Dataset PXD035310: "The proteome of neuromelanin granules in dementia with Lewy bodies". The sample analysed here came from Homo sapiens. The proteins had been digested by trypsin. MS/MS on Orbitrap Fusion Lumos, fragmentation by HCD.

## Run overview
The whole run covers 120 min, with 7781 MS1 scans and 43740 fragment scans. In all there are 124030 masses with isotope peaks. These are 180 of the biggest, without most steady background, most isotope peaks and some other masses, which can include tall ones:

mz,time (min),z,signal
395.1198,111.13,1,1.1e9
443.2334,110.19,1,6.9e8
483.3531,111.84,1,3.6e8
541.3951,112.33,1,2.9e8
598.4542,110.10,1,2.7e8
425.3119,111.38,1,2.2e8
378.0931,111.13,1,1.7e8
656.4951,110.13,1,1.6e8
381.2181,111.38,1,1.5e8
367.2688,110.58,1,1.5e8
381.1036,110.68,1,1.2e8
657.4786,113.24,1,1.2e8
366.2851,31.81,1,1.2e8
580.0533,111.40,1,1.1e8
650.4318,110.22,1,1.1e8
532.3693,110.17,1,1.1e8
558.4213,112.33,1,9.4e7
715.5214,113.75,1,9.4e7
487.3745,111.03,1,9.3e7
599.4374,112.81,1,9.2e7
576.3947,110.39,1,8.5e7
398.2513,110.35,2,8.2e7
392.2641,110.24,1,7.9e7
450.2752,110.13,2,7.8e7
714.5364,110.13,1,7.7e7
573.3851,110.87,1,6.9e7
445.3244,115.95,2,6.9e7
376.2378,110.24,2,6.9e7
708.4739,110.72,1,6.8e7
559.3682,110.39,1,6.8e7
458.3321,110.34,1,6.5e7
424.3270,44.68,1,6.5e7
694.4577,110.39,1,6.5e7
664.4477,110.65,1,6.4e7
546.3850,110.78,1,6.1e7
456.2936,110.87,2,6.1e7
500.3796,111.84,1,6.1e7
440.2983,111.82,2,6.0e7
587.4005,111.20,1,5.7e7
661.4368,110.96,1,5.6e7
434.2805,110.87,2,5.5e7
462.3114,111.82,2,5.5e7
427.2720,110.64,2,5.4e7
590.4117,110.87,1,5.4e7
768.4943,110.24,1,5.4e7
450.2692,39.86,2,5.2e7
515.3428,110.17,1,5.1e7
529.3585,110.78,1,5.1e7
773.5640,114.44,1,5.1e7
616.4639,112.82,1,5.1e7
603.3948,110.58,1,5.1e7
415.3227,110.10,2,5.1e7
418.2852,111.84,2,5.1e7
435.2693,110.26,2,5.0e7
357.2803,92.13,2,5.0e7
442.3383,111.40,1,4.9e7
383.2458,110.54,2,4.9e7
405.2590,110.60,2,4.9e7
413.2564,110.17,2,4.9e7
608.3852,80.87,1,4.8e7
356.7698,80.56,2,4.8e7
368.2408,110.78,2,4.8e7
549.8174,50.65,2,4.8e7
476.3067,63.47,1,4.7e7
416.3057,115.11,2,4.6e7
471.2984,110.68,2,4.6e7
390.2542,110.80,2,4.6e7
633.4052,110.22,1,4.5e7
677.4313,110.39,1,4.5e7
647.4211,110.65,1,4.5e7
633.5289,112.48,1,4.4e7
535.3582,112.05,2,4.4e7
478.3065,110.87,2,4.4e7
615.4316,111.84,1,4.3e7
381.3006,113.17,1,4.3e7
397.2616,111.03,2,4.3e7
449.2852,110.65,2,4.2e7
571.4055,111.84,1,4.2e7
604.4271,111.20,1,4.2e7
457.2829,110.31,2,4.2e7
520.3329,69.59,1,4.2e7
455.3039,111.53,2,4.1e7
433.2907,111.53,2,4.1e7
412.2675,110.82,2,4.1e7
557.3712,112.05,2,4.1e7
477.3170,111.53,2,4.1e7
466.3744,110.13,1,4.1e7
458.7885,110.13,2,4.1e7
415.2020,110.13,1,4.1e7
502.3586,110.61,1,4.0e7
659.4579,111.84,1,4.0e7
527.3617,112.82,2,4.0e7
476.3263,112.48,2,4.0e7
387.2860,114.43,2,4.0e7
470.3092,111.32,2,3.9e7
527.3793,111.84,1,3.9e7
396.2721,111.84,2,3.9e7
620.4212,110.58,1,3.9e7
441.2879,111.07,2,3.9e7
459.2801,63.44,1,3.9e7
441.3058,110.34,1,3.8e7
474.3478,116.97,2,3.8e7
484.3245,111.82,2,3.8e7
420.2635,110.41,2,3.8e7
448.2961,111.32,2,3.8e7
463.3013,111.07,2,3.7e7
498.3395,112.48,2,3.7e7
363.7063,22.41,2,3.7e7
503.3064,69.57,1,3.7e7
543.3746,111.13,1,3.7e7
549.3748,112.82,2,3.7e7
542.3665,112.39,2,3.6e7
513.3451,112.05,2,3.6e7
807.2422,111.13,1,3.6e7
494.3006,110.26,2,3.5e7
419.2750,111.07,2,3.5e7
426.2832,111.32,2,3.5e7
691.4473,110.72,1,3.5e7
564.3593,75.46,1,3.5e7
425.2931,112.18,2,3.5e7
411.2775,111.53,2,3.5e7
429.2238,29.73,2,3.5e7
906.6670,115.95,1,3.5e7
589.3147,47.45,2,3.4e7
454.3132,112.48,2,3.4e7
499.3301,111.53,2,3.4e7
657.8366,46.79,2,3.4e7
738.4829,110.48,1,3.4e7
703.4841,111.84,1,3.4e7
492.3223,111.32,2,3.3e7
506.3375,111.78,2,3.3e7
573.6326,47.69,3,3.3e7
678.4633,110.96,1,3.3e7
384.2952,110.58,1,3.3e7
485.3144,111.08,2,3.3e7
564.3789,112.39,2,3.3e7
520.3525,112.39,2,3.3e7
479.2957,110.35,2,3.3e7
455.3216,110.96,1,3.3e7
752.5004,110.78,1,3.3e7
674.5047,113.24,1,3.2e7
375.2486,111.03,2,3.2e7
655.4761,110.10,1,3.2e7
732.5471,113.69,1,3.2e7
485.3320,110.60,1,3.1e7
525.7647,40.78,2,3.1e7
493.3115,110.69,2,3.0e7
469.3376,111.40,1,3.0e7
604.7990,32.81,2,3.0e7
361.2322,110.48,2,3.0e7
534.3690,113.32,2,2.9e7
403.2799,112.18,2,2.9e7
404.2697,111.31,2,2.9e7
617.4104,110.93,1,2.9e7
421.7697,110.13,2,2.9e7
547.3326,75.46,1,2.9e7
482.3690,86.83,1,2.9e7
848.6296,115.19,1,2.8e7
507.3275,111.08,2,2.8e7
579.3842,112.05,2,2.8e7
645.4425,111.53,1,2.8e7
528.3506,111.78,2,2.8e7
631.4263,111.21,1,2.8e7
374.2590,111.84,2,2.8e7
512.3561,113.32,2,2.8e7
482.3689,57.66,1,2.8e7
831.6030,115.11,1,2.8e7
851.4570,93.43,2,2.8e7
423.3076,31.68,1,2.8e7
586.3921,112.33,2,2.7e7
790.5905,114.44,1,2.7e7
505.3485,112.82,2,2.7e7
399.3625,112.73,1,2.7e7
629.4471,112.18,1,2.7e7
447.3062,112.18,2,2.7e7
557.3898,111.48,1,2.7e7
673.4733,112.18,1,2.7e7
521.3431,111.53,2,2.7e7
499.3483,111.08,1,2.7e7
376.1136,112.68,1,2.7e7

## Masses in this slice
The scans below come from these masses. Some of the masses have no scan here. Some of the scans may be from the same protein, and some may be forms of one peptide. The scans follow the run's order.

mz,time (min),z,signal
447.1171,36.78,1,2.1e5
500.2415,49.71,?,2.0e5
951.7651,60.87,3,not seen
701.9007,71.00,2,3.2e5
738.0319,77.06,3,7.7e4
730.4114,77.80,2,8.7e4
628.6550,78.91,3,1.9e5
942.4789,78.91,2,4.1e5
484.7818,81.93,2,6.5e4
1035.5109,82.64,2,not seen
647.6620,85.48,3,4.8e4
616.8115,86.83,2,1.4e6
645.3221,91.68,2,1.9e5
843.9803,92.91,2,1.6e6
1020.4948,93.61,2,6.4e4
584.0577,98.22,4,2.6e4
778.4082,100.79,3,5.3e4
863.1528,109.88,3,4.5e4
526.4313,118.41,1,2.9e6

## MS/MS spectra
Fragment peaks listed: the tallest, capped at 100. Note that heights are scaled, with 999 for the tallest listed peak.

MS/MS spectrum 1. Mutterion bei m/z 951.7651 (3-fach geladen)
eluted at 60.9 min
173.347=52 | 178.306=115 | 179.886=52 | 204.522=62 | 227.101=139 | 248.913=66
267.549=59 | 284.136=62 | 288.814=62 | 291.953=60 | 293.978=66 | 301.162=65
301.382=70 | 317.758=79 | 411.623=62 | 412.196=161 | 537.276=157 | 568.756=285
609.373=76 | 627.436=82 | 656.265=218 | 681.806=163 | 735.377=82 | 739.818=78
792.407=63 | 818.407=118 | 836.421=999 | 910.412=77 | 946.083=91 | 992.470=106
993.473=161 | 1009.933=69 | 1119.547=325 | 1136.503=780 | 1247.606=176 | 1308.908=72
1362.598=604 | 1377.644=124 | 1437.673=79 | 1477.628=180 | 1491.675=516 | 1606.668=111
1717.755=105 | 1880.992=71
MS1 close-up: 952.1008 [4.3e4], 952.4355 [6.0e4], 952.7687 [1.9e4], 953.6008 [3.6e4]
Annotation: 227.101 int. PE, 284.136 int. PW, 412.196 int. PWQ, 537.276 b4, 568.756 y9^2, 656.265 int. PWQED, 681.806 y11^2, 735.377 b6, 818.407 b7-H2O, 836.421 b7, 910.412 y7, 946.083 precursor-NH3^3, 1119.547 b9, 1136.503 y9, 1247.606 b10, 1362.598 y11, 1477.628 y12, 1491.675 b12, 1606.668 y13, 1717.755 b14
Best match: [Carbamidomethyl]-RPPEPTTPWQEDPEPEDENLYEK
Estimated probability: 25%
Close rivals: RPPE[Carbamidomethyl]PTTPWQEDPEPEDENLYEK, probability 5%

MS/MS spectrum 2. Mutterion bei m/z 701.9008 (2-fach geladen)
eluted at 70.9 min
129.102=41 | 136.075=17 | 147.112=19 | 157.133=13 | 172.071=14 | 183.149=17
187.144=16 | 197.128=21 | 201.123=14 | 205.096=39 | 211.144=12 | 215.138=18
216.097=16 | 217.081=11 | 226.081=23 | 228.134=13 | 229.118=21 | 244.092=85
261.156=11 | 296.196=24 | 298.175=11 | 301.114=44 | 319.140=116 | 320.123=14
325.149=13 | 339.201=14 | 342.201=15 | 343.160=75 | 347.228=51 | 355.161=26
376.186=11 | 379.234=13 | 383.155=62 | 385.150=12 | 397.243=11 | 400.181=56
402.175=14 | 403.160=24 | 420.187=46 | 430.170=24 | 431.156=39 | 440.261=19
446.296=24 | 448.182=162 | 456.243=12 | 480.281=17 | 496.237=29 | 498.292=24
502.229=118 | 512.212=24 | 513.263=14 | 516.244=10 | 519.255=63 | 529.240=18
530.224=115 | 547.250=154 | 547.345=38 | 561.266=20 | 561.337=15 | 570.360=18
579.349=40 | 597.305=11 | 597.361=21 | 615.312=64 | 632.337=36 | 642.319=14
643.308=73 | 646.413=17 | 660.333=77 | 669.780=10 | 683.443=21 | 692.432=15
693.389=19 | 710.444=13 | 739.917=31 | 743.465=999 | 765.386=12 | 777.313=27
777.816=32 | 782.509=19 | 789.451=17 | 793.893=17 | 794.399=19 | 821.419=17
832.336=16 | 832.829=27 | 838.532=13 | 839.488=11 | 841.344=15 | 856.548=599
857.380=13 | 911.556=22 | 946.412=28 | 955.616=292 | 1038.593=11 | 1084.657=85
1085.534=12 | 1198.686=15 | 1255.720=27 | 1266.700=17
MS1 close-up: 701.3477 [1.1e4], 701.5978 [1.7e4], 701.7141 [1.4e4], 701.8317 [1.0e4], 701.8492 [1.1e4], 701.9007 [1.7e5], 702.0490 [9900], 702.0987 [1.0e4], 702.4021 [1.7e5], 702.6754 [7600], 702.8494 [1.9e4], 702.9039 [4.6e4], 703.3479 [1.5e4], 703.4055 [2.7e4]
Annotation: 129.102 y1-H2O, 147.112 y1, 172.071 int. GN, 183.149 int. IP-CO, 197.128 int. PV, 201.123 int. VT, 205.096 b2, 211.144 int. IP, 216.097 int. NE-CO, 226.081 int. NE-H2O, 229.118 int. EV, 244.092 int. NE, 298.175 int. PVT, 301.114 int. GNE, 319.140 b3, 325.149 int. NEV-H2O, 342.201 int. EVI, 343.160 int. NEV, 347.228 y3, 397.243 int. PVTV, 400.181 int. GNEV, 420.187 a4, 430.170 b4-H2O, 431.156 b4-NH3, 446.296 y4, 448.182 b4, 456.243 int. NEVI, 498.292 int. PVTVT, 519.255 a5, 529.240 b5-H2O, 530.224 b5-NH3, 547.250 b5, 547.345 y5, 597.361 int. PVTVTV, 632.337 a6, 642.319 b6-H2O, 643.308 b6-NH3, 646.413 y6, 660.333 b6, 693.389 precursor-NH3^2, 743.465 y7, 838.532 y8-H2O, 856.548 y8, 955.616 y9, 1084.657 y10, 1255.720 y12
Best match: FGNEVIPVTVTVK
Estimated probability: 99%
Close rivals: none

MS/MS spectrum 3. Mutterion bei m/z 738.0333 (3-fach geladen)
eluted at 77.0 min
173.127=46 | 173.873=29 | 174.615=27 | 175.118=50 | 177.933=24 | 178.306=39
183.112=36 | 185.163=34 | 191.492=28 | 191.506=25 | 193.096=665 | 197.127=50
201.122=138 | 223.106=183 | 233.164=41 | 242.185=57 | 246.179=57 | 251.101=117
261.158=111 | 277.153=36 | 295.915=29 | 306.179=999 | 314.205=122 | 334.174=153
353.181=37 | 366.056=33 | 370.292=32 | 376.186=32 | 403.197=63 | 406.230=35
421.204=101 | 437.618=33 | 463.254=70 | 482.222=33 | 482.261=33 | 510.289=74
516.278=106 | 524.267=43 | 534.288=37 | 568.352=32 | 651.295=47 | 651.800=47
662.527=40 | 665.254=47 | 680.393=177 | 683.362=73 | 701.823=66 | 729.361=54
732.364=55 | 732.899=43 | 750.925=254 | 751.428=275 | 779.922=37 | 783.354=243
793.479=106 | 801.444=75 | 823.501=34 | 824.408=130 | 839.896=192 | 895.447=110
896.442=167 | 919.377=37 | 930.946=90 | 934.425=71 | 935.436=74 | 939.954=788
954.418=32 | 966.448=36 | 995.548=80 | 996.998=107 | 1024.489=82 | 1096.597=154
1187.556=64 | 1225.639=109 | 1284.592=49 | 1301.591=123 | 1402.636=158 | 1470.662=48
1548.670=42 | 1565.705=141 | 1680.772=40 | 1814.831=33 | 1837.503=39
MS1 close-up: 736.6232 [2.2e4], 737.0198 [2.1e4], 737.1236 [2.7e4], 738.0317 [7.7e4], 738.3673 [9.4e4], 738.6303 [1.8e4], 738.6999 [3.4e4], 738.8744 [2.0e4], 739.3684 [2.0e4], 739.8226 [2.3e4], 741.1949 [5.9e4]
Annotation: 173.127 int. IS-CO, 183.112 int. IS-H2O, 193.096 a1, 201.122 int. IS, 246.179 y2, 277.153 int. IY, 306.179 a2, 314.205 int. ISL, 334.174 b2, 403.197 b3-H2O, 421.204 b3, 516.278 b4-H2O, 524.267 y4, 534.288 b4, 651.295 y11^2, 651.800 y11^2 M+1, 701.823 y12^2, 783.354 y13^2, 824.408 y7, 839.896 y14^2, 895.447 y8, 896.442 y15^2, 930.946 y16-H2O^2, 939.954 y16^2, 1024.489 y9, 1187.556 y10, 1301.591 y11, 1402.636 y12, 1548.670 y13-NH3, 1565.705 y13
Best match: [Carbamidomethyl]-YISLIYTNYEAGKDDYVK
Estimated probability: 55%
Close rivals: none

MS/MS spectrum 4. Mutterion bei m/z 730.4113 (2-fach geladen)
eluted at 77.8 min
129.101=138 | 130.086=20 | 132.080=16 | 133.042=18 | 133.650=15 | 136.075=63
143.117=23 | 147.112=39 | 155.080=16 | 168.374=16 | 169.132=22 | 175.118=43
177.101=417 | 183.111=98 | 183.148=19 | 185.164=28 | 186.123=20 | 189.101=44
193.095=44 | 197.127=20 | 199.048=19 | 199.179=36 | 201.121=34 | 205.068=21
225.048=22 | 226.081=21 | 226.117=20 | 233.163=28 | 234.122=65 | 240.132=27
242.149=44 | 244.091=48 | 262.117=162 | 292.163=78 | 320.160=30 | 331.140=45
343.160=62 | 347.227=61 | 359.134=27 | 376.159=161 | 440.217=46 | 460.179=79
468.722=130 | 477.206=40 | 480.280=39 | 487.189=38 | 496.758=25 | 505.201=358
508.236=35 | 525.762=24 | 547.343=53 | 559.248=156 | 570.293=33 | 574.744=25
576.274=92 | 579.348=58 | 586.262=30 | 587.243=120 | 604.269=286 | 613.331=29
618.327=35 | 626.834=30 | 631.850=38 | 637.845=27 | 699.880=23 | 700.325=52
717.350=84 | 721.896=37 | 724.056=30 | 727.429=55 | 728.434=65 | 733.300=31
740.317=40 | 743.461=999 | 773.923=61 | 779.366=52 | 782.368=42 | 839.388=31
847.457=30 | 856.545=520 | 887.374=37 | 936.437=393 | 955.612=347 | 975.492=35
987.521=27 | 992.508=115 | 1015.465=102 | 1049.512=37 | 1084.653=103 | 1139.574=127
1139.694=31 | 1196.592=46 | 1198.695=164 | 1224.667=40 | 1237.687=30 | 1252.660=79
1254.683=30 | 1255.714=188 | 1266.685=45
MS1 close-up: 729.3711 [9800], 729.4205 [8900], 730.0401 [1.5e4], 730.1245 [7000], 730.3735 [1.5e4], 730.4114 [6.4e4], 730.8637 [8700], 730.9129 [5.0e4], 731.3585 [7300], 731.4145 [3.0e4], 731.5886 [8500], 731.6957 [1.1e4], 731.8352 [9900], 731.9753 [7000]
Against scan 2, this peptide measures about 57.02 Da heavier. Recurring here: that scan's y1, y3, y5, y7, y8, y9, y10 and y12. Shifted by that mass: that scan's b2 to 262.117, b3 to 376.159, b4 to 505.201, b5 to 604.269, b6 to 717.350.
Annotation: 129.101 y1-H2O, 130.086 y1-NH3, 147.112 y1, 169.132 int. PV-CO, 177.101 a1, 183.111 int. VT-H2O, 197.127 int. PV, 201.121 int. VT, 226.081 int. NE-H2O, 234.122 a2, 244.091 int. NE, 262.117 b2, 343.160 int. NEV, 347.227 y3, 359.134 b3-NH3, 376.159 b3, 477.206 a4, 487.189 b4-H2O, 505.201 b4, 547.343 y5, 576.274 a5, 586.262 b5-H2O, 587.243 b5-NH3, 604.269 b5, 700.325 b6-NH3, 717.350 b6, 721.896 precursor-NH3^2, 743.461 y7, 856.545 y8, 955.612 y9, 1084.653 y10, 1198.695 y11, 1255.714 y12
Best match: [Carbamidomethyl]-FGNEVIPVTVTVK
Estimated probability: 70%
Close rivals: none

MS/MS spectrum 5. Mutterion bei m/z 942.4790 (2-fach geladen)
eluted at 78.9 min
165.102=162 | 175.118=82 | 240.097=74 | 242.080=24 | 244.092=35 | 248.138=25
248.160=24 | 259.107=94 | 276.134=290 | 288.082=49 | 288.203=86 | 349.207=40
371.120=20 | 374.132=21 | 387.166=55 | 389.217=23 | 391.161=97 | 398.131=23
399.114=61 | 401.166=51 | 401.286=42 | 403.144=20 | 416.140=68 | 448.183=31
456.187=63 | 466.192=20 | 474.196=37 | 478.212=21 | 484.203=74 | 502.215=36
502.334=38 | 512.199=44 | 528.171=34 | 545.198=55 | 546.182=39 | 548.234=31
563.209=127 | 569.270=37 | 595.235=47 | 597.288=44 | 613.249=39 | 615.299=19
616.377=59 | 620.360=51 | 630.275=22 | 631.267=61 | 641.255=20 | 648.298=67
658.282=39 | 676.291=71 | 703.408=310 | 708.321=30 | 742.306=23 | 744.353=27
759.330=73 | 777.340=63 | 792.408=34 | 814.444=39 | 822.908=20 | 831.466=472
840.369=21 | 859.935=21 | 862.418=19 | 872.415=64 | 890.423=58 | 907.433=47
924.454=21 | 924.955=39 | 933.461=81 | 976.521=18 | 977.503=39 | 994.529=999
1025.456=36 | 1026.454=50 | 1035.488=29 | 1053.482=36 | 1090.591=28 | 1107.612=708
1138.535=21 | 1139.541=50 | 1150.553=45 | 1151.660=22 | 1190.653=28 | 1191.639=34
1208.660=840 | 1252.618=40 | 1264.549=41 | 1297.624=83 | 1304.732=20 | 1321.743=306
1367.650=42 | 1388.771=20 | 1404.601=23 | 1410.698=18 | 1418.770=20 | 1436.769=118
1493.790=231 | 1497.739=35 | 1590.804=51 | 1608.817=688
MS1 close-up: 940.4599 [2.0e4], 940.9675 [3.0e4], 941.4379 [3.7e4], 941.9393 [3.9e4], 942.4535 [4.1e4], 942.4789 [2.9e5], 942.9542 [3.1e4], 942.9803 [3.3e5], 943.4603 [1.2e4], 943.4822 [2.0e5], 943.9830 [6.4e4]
Annotation: 175.118 y1, 244.092 int. QD, 248.138 a2, 259.107 b2-NH3, 276.134 b2, 288.082 int. DGD, 288.203 y2, 374.132 b3-NH3, 391.161 b3, 401.166 int. DGDL, 401.286 y3, 416.140 int. QDGD, 448.183 b4, 502.334 y4, 545.198 b5-H2O, 546.182 b5-NH3, 563.209 b5, 616.377 y5, 648.298 a6, 658.282 b6-H2O, 676.291 b6, 703.408 y6, 759.330 b7-H2O, 777.340 b7, 814.444 y7-NH3, 831.466 y7, 859.935 y15-H2O^2, 872.415 b8-H2O, 890.423 b8, 976.521 y8-H2O, 977.503 y8-NH3, 994.529 y8, 1053.482 b9, 1090.591 y9-NH3, 1107.612 y9, 1190.653 y10-H2O, 1191.639 y10-NH3, 1208.660 y10, 1321.743 y11, 1418.770 y12-H2O, 1436.769 y12, 1493.790 y13, 1590.804 y14-H2O, 1608.817 y14
Best match: FQDGDLTLYQSNTILR
Estimated probability: 99%
Close rivals: none

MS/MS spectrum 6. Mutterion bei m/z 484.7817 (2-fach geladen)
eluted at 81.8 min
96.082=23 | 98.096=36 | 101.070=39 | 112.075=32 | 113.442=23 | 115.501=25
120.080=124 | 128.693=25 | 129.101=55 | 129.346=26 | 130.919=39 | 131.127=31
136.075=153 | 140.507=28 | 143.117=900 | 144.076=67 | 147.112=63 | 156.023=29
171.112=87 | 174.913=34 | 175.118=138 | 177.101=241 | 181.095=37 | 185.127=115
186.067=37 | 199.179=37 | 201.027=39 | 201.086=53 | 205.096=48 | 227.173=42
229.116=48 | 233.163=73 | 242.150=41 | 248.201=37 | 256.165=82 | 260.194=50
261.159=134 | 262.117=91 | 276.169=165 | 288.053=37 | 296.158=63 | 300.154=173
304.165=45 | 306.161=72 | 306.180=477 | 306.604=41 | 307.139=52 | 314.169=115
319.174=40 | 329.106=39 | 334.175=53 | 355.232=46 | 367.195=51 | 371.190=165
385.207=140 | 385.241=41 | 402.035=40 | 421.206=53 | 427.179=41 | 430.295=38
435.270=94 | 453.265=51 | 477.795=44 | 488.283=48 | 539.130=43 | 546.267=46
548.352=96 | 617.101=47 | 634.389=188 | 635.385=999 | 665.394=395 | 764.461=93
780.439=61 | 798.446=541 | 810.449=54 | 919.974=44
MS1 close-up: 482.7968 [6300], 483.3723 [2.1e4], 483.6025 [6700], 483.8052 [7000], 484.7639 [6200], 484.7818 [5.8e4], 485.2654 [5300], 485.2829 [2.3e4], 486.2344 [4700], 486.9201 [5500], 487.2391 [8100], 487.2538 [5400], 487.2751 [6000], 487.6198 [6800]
Annotation: 120.080 Imm-F, 136.075 Imm-Y, 143.117 a1, 171.112 b1, 175.118 y1, 199.179 int. LL-CO, 227.173 int. LL, 233.163 int. LF-CO, 261.159 int. LF, 306.180 a2, 334.175 b2, 421.206 b3, 435.270 y3, 548.352 y4, 635.385 y5, 780.439 y6-H2O, 798.446 y6
Best match: [Carbamidomethyl]-LYSLLFR
Estimated probability: 85%
Close rivals: none

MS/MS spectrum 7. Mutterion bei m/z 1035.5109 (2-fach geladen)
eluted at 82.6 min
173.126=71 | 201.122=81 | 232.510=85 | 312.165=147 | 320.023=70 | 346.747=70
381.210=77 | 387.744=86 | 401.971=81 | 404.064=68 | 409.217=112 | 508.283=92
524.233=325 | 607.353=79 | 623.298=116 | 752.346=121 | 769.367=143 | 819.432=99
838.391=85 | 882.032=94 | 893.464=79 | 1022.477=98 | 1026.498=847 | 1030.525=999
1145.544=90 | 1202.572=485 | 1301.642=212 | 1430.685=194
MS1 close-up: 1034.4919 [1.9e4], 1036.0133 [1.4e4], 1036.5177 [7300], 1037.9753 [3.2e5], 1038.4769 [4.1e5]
Annotation: 173.126 int. SL-CO, 201.122 int. SL, 409.217 y3, 508.283 y4, 524.233 b5-NH3, 607.353 y5, 623.298 b6-NH3, 752.346 b7-NH3, 769.367 b7, 819.432 y7, 1022.477 b10-H2O, 1026.498 precursor-H2O^2, 1030.525 y9, 1145.544 y10, 1202.572 y11, 1301.642 y12, 1430.685 y13
Best match: QPSLDVEVGDPNPDVVSFR
Estimated probability: 99%
Close rivals: none

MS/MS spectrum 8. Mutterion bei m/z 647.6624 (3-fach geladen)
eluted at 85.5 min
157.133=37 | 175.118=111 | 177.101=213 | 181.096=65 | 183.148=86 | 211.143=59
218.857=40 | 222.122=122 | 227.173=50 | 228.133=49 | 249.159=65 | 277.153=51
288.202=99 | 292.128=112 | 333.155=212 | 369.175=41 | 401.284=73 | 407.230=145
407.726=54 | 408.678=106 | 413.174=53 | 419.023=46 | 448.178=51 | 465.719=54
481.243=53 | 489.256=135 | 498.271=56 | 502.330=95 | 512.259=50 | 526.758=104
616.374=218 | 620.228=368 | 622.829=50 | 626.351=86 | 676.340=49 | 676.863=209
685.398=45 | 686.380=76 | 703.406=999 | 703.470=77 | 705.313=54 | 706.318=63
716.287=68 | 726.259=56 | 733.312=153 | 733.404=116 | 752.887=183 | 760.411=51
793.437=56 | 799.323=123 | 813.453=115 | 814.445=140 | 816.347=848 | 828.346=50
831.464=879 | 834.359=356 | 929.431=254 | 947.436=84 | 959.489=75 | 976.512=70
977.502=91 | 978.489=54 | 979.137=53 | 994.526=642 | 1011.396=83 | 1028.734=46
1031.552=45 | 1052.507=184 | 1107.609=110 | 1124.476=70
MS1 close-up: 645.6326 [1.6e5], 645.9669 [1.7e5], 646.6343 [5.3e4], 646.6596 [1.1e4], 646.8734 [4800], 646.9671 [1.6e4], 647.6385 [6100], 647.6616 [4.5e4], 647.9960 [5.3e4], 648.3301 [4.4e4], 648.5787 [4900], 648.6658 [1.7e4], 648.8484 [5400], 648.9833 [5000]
Against scan 5, the neutral mass is about 57.02 Da heavier. Shared peaks include that scan's y2, y3, y4, y5, y6, y7, y8 and y9. Moved by the same mass: that scan's b2 to 333.155, b3 to 448.178, b5 to 620.228, b6 to 733.312, b7 to 834.359.
Annotation: 175.118 y1, 177.101 a1, 227.173 int. IL, 249.159 int. LY-CO, 277.153 int. LY, 288.202 y2, 292.128 int. YQ, 333.155 b2, 401.284 y3, 407.230 y7-H2O^2, 407.726 y7-NH3^2, 448.178 b3, 489.256 y8-NH3^2, 502.330 y4, 616.374 y5, 620.228 b5, 685.398 y6-H2O, 686.380 y6-NH3, 703.406 y6, 705.313 a6, 716.287 b6-NH3, 733.312 b6, 813.453 y7-H2O, 814.445 y7-NH3, 816.347 b7-H2O, 831.464 y7, 834.359 b7, 929.431 b8-H2O, 947.436 b8, 976.512 y8-H2O, 977.502 y8-NH3, 994.526 y8, 1107.609 y9
Best match: [Carbamidomethyl]-FQDGDLTLYQSNTILR
Estimated probability: 70%
Close rivals: none

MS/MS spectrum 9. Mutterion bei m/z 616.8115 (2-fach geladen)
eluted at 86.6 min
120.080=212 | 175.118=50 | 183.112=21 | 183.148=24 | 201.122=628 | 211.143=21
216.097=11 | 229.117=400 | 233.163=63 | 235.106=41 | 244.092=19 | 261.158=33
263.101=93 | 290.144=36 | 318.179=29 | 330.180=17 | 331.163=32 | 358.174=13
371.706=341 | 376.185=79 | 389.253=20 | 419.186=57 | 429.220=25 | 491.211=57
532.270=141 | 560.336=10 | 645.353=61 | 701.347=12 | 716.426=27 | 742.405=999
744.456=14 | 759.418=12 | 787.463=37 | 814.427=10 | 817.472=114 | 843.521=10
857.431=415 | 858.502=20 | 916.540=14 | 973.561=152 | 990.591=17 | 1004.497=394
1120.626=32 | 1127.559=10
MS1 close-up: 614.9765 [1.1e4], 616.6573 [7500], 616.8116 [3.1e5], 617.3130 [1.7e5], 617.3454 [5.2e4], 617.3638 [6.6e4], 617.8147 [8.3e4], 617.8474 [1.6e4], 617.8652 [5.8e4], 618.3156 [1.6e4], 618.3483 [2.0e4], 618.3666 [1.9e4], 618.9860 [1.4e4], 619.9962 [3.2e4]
Annotation: 120.080 Imm-F, 175.118 y1, 183.148 int. PI-CO, 201.122 a2, 211.143 int. PI, 229.117 b2, 235.106 int. FD-CO, 263.101 int. FD, 290.144 y2, 358.174 b3-H2O, 371.706 y6^2, 376.185 b3, 419.186 y3, 429.220 y7^2, 491.211 b4, 532.270 y4, 645.353 y5, 701.347 b6, 742.405 y6, 814.427 b7, 857.431 y7, 1004.497 y8
Best match: DLFDPIIEDR
Estimated probability: 99%
Close rivals: none
Likely also present: IFGVTTLDIVR, charge 2, m/z 617.36; its peaks: 261.158 b2, 318.179 b3, 716.426 y6, 817.472 y7, 916.540 y8, 973.561 y9, 1120.626 y10

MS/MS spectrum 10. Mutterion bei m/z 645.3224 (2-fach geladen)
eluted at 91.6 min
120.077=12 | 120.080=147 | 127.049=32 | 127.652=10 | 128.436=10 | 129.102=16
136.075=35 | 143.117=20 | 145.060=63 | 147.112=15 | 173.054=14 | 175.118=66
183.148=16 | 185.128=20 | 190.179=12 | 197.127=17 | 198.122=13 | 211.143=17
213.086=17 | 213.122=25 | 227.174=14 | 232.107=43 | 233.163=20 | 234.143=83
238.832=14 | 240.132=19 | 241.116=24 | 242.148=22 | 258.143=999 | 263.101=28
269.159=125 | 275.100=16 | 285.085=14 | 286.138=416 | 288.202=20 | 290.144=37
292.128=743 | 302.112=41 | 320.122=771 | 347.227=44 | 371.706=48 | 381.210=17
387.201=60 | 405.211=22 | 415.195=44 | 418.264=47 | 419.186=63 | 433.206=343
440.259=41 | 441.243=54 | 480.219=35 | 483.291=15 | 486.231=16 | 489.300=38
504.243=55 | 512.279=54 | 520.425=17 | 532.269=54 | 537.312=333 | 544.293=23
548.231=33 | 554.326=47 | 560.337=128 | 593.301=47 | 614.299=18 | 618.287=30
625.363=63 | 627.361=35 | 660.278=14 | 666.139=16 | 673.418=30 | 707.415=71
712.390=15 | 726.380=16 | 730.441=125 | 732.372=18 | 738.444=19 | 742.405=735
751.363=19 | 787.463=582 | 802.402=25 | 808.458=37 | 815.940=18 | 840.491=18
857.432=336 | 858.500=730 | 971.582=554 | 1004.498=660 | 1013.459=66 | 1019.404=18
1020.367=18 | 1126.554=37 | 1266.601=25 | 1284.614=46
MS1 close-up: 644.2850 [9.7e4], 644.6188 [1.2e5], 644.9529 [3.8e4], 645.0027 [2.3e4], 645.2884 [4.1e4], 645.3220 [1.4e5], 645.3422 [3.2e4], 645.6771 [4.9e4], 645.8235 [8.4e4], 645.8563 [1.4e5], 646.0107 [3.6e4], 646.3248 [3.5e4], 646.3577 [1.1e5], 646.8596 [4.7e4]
Annotation: 120.080 Imm-F, 145.060 a1, 173.054 b1, 175.118 y1, 183.148 int. PI-CO, 211.143 int. PI, 213.086 int. DP, 227.174 int. II, 258.143 a2, 263.101 int. FD, 286.138 b2, 290.144 y2, 371.706 y6^2, 405.211 a3, 415.195 b3-H2O, 419.186 y3, 433.206 b3, 532.269 y4, 548.231 b4, 742.405 y6, 857.432 y7, 1004.498 y8
Best match: [Carbamidomethyl]-DLFDPIIEDR
Estimated probability: 45%
Close rivals: D[Carbamidomethyl]LFDPIIEDR, probability 35%

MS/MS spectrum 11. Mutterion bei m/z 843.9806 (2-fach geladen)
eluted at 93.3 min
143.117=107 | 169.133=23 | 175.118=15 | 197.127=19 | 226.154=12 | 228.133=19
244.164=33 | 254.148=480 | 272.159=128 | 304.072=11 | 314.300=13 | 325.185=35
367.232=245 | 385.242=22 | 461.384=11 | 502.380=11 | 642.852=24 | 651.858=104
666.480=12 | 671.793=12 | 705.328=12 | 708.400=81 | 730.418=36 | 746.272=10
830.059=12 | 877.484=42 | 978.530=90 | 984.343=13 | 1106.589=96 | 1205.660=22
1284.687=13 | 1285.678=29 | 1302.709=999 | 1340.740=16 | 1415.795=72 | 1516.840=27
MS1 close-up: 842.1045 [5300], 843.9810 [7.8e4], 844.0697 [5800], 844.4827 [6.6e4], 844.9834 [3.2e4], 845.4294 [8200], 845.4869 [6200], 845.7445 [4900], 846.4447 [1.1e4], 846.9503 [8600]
Annotation: 244.164 a3, 254.148 b3-H2O, 272.159 b3, 367.232 b4-H2O, 385.242 b4, 642.852 y12-H2O^2, 651.858 y12^2, 708.400 y13^2, 1284.687 y12-H2O, 1285.678 y12-NH3, 1302.709 y12, 1415.795 y13
Best match: ALSLLLHAADISHPTK
Estimated probability: 55%
Close rivals: none

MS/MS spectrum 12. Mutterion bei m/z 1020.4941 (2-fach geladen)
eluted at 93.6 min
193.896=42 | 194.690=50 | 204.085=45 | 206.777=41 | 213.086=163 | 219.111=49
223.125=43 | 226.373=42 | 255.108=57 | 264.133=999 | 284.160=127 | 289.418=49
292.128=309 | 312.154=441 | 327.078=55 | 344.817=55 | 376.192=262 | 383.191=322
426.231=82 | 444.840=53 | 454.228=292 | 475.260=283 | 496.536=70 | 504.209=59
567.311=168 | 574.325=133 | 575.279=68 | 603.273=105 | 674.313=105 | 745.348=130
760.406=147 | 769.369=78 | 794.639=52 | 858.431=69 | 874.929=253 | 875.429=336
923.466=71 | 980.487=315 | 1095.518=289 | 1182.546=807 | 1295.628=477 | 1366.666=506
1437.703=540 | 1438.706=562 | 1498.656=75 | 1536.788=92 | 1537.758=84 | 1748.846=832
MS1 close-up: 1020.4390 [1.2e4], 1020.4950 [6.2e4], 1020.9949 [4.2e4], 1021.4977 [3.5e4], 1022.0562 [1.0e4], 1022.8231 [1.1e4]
Annotation: 213.086 int. PD, 264.133 a2, 292.128 b2, 312.154 int. PDV, 376.192 y3, 383.191 int. PDVA, 454.228 int. PDVAA, 475.260 y4, 504.209 b4, 567.311 int. PDVAAL, 574.325 y5, 575.279 a5, 603.273 b5, 674.313 b6, 745.348 b7, 760.406 y6, 858.431 b8, 874.929 y16^2, 875.429 y16^2 M+1, 923.466 y7, 980.487 y8, 1095.518 y9, 1182.546 y10, 1295.628 y11, 1366.666 y12, 1437.703 y13, 1438.706 y13 M+1, 1748.846 y16
Best match: [Carbamidomethyl]-AYPDVAALSDGYWVVSNR
Estimated probability: 55%
Close rivals: none

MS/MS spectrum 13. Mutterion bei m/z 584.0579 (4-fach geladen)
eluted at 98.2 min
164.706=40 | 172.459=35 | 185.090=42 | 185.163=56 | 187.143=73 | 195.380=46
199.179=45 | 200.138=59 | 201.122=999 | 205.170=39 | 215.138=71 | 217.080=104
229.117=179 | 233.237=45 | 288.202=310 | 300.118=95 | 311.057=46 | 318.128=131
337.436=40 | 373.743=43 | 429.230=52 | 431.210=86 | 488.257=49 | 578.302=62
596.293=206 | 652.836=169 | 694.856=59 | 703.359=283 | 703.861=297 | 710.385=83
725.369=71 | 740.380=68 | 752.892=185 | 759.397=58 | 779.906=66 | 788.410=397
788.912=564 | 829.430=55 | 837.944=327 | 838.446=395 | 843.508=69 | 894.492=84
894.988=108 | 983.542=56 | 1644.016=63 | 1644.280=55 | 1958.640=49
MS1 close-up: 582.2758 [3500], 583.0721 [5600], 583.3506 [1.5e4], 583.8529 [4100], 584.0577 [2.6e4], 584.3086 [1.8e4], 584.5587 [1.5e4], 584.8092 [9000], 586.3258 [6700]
Annotation: 187.143 int. IT-CO, 201.122 a2, 215.138 int. IT, 217.080 int. TD, 229.117 b2, 288.202 y2, 300.118 int. TDT-H2O, 318.128 int. TDT, 429.230 int. DTLV, 431.210 int. ITDT, 488.257 y8^2, 596.293 y10^2, 652.836 y11^2, 703.359 y12^2, 703.861 y12^2 M+1, 710.385 y5, 740.380 b7-H2O, 752.892 y13^2, 788.410 y14^2, 788.912 y14^2 M+1, 829.430 b8, 837.944 y15^2, 838.446 y15^2 M+1, 894.492 y16^2, 894.988 y16^2 M+1
Best match: DITDTLVAVTISEGAHH[Carbamidomethyl]LDLR
Estimated probability: 55%
Close rivals: DITDTLVAVTISEGAHHLD[Carbamidomethyl]LR, probability 15%; DITDTLVAVTISEGAH[Carbamidomethyl]HLDLR, probability 5%

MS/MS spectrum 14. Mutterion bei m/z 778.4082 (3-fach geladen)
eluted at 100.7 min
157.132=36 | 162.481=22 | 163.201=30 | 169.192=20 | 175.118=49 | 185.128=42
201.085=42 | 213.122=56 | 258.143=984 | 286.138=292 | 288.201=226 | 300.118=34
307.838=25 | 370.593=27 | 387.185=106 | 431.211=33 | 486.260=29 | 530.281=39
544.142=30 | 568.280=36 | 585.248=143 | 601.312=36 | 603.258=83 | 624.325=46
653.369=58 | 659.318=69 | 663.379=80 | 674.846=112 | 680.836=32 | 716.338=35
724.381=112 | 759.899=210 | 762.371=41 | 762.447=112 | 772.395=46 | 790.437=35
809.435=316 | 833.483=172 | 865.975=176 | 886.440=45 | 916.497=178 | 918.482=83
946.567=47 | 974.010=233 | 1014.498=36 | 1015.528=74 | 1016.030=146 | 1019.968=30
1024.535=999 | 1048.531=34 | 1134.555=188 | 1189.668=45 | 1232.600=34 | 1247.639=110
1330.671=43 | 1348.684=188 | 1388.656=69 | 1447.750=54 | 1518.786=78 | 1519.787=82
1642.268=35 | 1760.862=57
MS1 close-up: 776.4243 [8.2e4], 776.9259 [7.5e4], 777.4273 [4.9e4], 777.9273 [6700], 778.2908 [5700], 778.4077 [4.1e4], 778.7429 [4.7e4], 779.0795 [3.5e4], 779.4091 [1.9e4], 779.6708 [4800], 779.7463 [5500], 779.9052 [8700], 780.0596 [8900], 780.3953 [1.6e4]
Annotation: 175.118 y1, 258.143 a2, 286.138 b2, 288.201 y2, 387.185 b3, 431.211 int. ITDT, 585.248 b5-H2O, 603.258 b5, 624.325 y11^2, 653.369 y5, 674.846 y12^2, 716.338 b6, 724.381 y13^2, 759.899 y14^2, 772.395 precursor-H2O^3, 809.435 y15^2, 865.975 y16^2, 886.440 b8, 916.497 y17^2, 918.482 y8, 974.010 y18^2, 1014.498 b19-H2O^2, 1015.528 y19-H2O^2, 1016.030 y19-NH3^2, 1024.535 y19^2, 1134.555 y10, 1247.639 y11, 1330.671 y12-H2O, 1348.684 y12, 1447.750 y13, 1518.786 y14, 1519.787 y14 M+1
Best match: [Carbamidomethyl]-DITDTLVAVTISEGAHHLDLR
Estimated probability: 60%
Close rivals: D[Carbamidomethyl]ITDTLVAVTISEGAHHLDLR, probability 10%

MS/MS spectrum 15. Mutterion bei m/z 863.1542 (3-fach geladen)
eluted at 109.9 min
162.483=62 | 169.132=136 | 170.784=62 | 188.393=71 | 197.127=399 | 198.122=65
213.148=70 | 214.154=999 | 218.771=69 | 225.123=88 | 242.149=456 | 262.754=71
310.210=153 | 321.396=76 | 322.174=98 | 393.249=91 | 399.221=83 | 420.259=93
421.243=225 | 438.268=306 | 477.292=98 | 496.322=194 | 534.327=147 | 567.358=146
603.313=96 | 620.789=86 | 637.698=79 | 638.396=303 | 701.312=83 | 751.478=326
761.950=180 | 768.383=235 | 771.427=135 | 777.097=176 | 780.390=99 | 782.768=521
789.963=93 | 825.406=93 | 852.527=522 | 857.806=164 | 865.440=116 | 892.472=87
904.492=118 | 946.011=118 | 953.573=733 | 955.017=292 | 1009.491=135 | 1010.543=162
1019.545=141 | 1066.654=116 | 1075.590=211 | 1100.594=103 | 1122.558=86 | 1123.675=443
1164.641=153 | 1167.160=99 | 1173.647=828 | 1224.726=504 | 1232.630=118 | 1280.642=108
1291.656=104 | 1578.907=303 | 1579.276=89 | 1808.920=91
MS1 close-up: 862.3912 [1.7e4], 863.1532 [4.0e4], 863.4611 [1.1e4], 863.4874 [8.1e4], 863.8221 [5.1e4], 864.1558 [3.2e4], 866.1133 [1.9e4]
Annotation: 169.132 int. PV-CO, 197.127 int. PV, 214.154 a2, 225.123 b2-NH3, 242.149 b2, 310.210 int. IPV, 322.174 b3-NH3, 399.221 int. PSLT, 420.259 b4-H2O, 421.243 b4-NH3, 438.268 b4, 477.292 y9^2, 496.322 y4, 534.327 b5-NH3, 567.358 y5, 638.396 y6, 751.478 y7, 782.768 y23^3, 789.963 y16^2, 852.527 y8, 904.492 y18^2, 946.011 y19-H2O^2, 953.573 y9, 955.017 y19^2, 1010.543 y20-NH3^2, 1066.654 y10, 1075.590 y21^2, 1123.675 y11, 1164.641 y23-H2O^2, 1173.647 y23^2, 1224.726 y12, 1232.630 b12-H2O, 1578.907 y16
Best match: QIPVLQTNN[Deamidated]GPSLTGLTTIAAHLVK
Estimated probability: 85%
Close rivals: QIPVLQTN[Deamidated]NGPSLTGLTTIAAHLVK, probability 10%

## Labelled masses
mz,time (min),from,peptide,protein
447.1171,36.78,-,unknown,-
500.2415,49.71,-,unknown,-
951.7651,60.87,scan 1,[Carbamidomethyl]-RPPEPTTPWQEDPEPEDENLYEK (only a guess),"NDUFB11, if the peptide is right"
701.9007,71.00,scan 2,FGNEVIPVTVTVK,ACAT1
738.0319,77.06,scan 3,[Carbamidomethyl]-YISLIYTNYEAGKDDYVK (uncertain),"GSTP1, if the peptide is right"
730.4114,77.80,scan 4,[Carbamidomethyl]-FGNEVIPVTVTVK (uncertain),"ACAT1, if the peptide is right"
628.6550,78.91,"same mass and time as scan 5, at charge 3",FQDGDLTLYQSNTILR,GSTP1
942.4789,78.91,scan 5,FQDGDLTLYQSNTILR,GSTP1
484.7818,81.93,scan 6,[Carbamidomethyl]-LYSLLFR,UQCR10
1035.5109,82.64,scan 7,QPSLDVEVGDPNPDVVSFR,PDE1B
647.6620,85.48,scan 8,[Carbamidomethyl]-FQDGDLTLYQSNTILR (uncertain),"GSTP1, if the peptide is right"
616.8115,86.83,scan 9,DLFDPIIEDR,CKB
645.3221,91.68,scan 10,[Carbamidomethyl]-DLFDPIIEDR (site uncertain),CKB
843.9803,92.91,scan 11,ALSLLLHAADISHPTK (uncertain),"PDE1B, if the peptide is right"
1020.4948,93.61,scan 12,[Carbamidomethyl]-AYPDVAALSDGYWVVSNR (uncertain),"TPP1, if the peptide is right"
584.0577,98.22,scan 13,DITDTLVAVTISEGAHH[Carbamidomethyl]LDLR (uncertain),"PRCP, if the peptide is right"
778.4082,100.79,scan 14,[Carbamidomethyl]-DITDTLVAVTISEGAHHLDLR (uncertain),"PRCP, if the peptide is right"
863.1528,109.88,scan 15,QIPVLQTNN[Deamidated]GPSLTGLTTIAAHLVK (site uncertain),EEF1E1
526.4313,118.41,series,"likely a PEG-type polymer or detergent, in a series 44.026 Da apart in neutral mass",-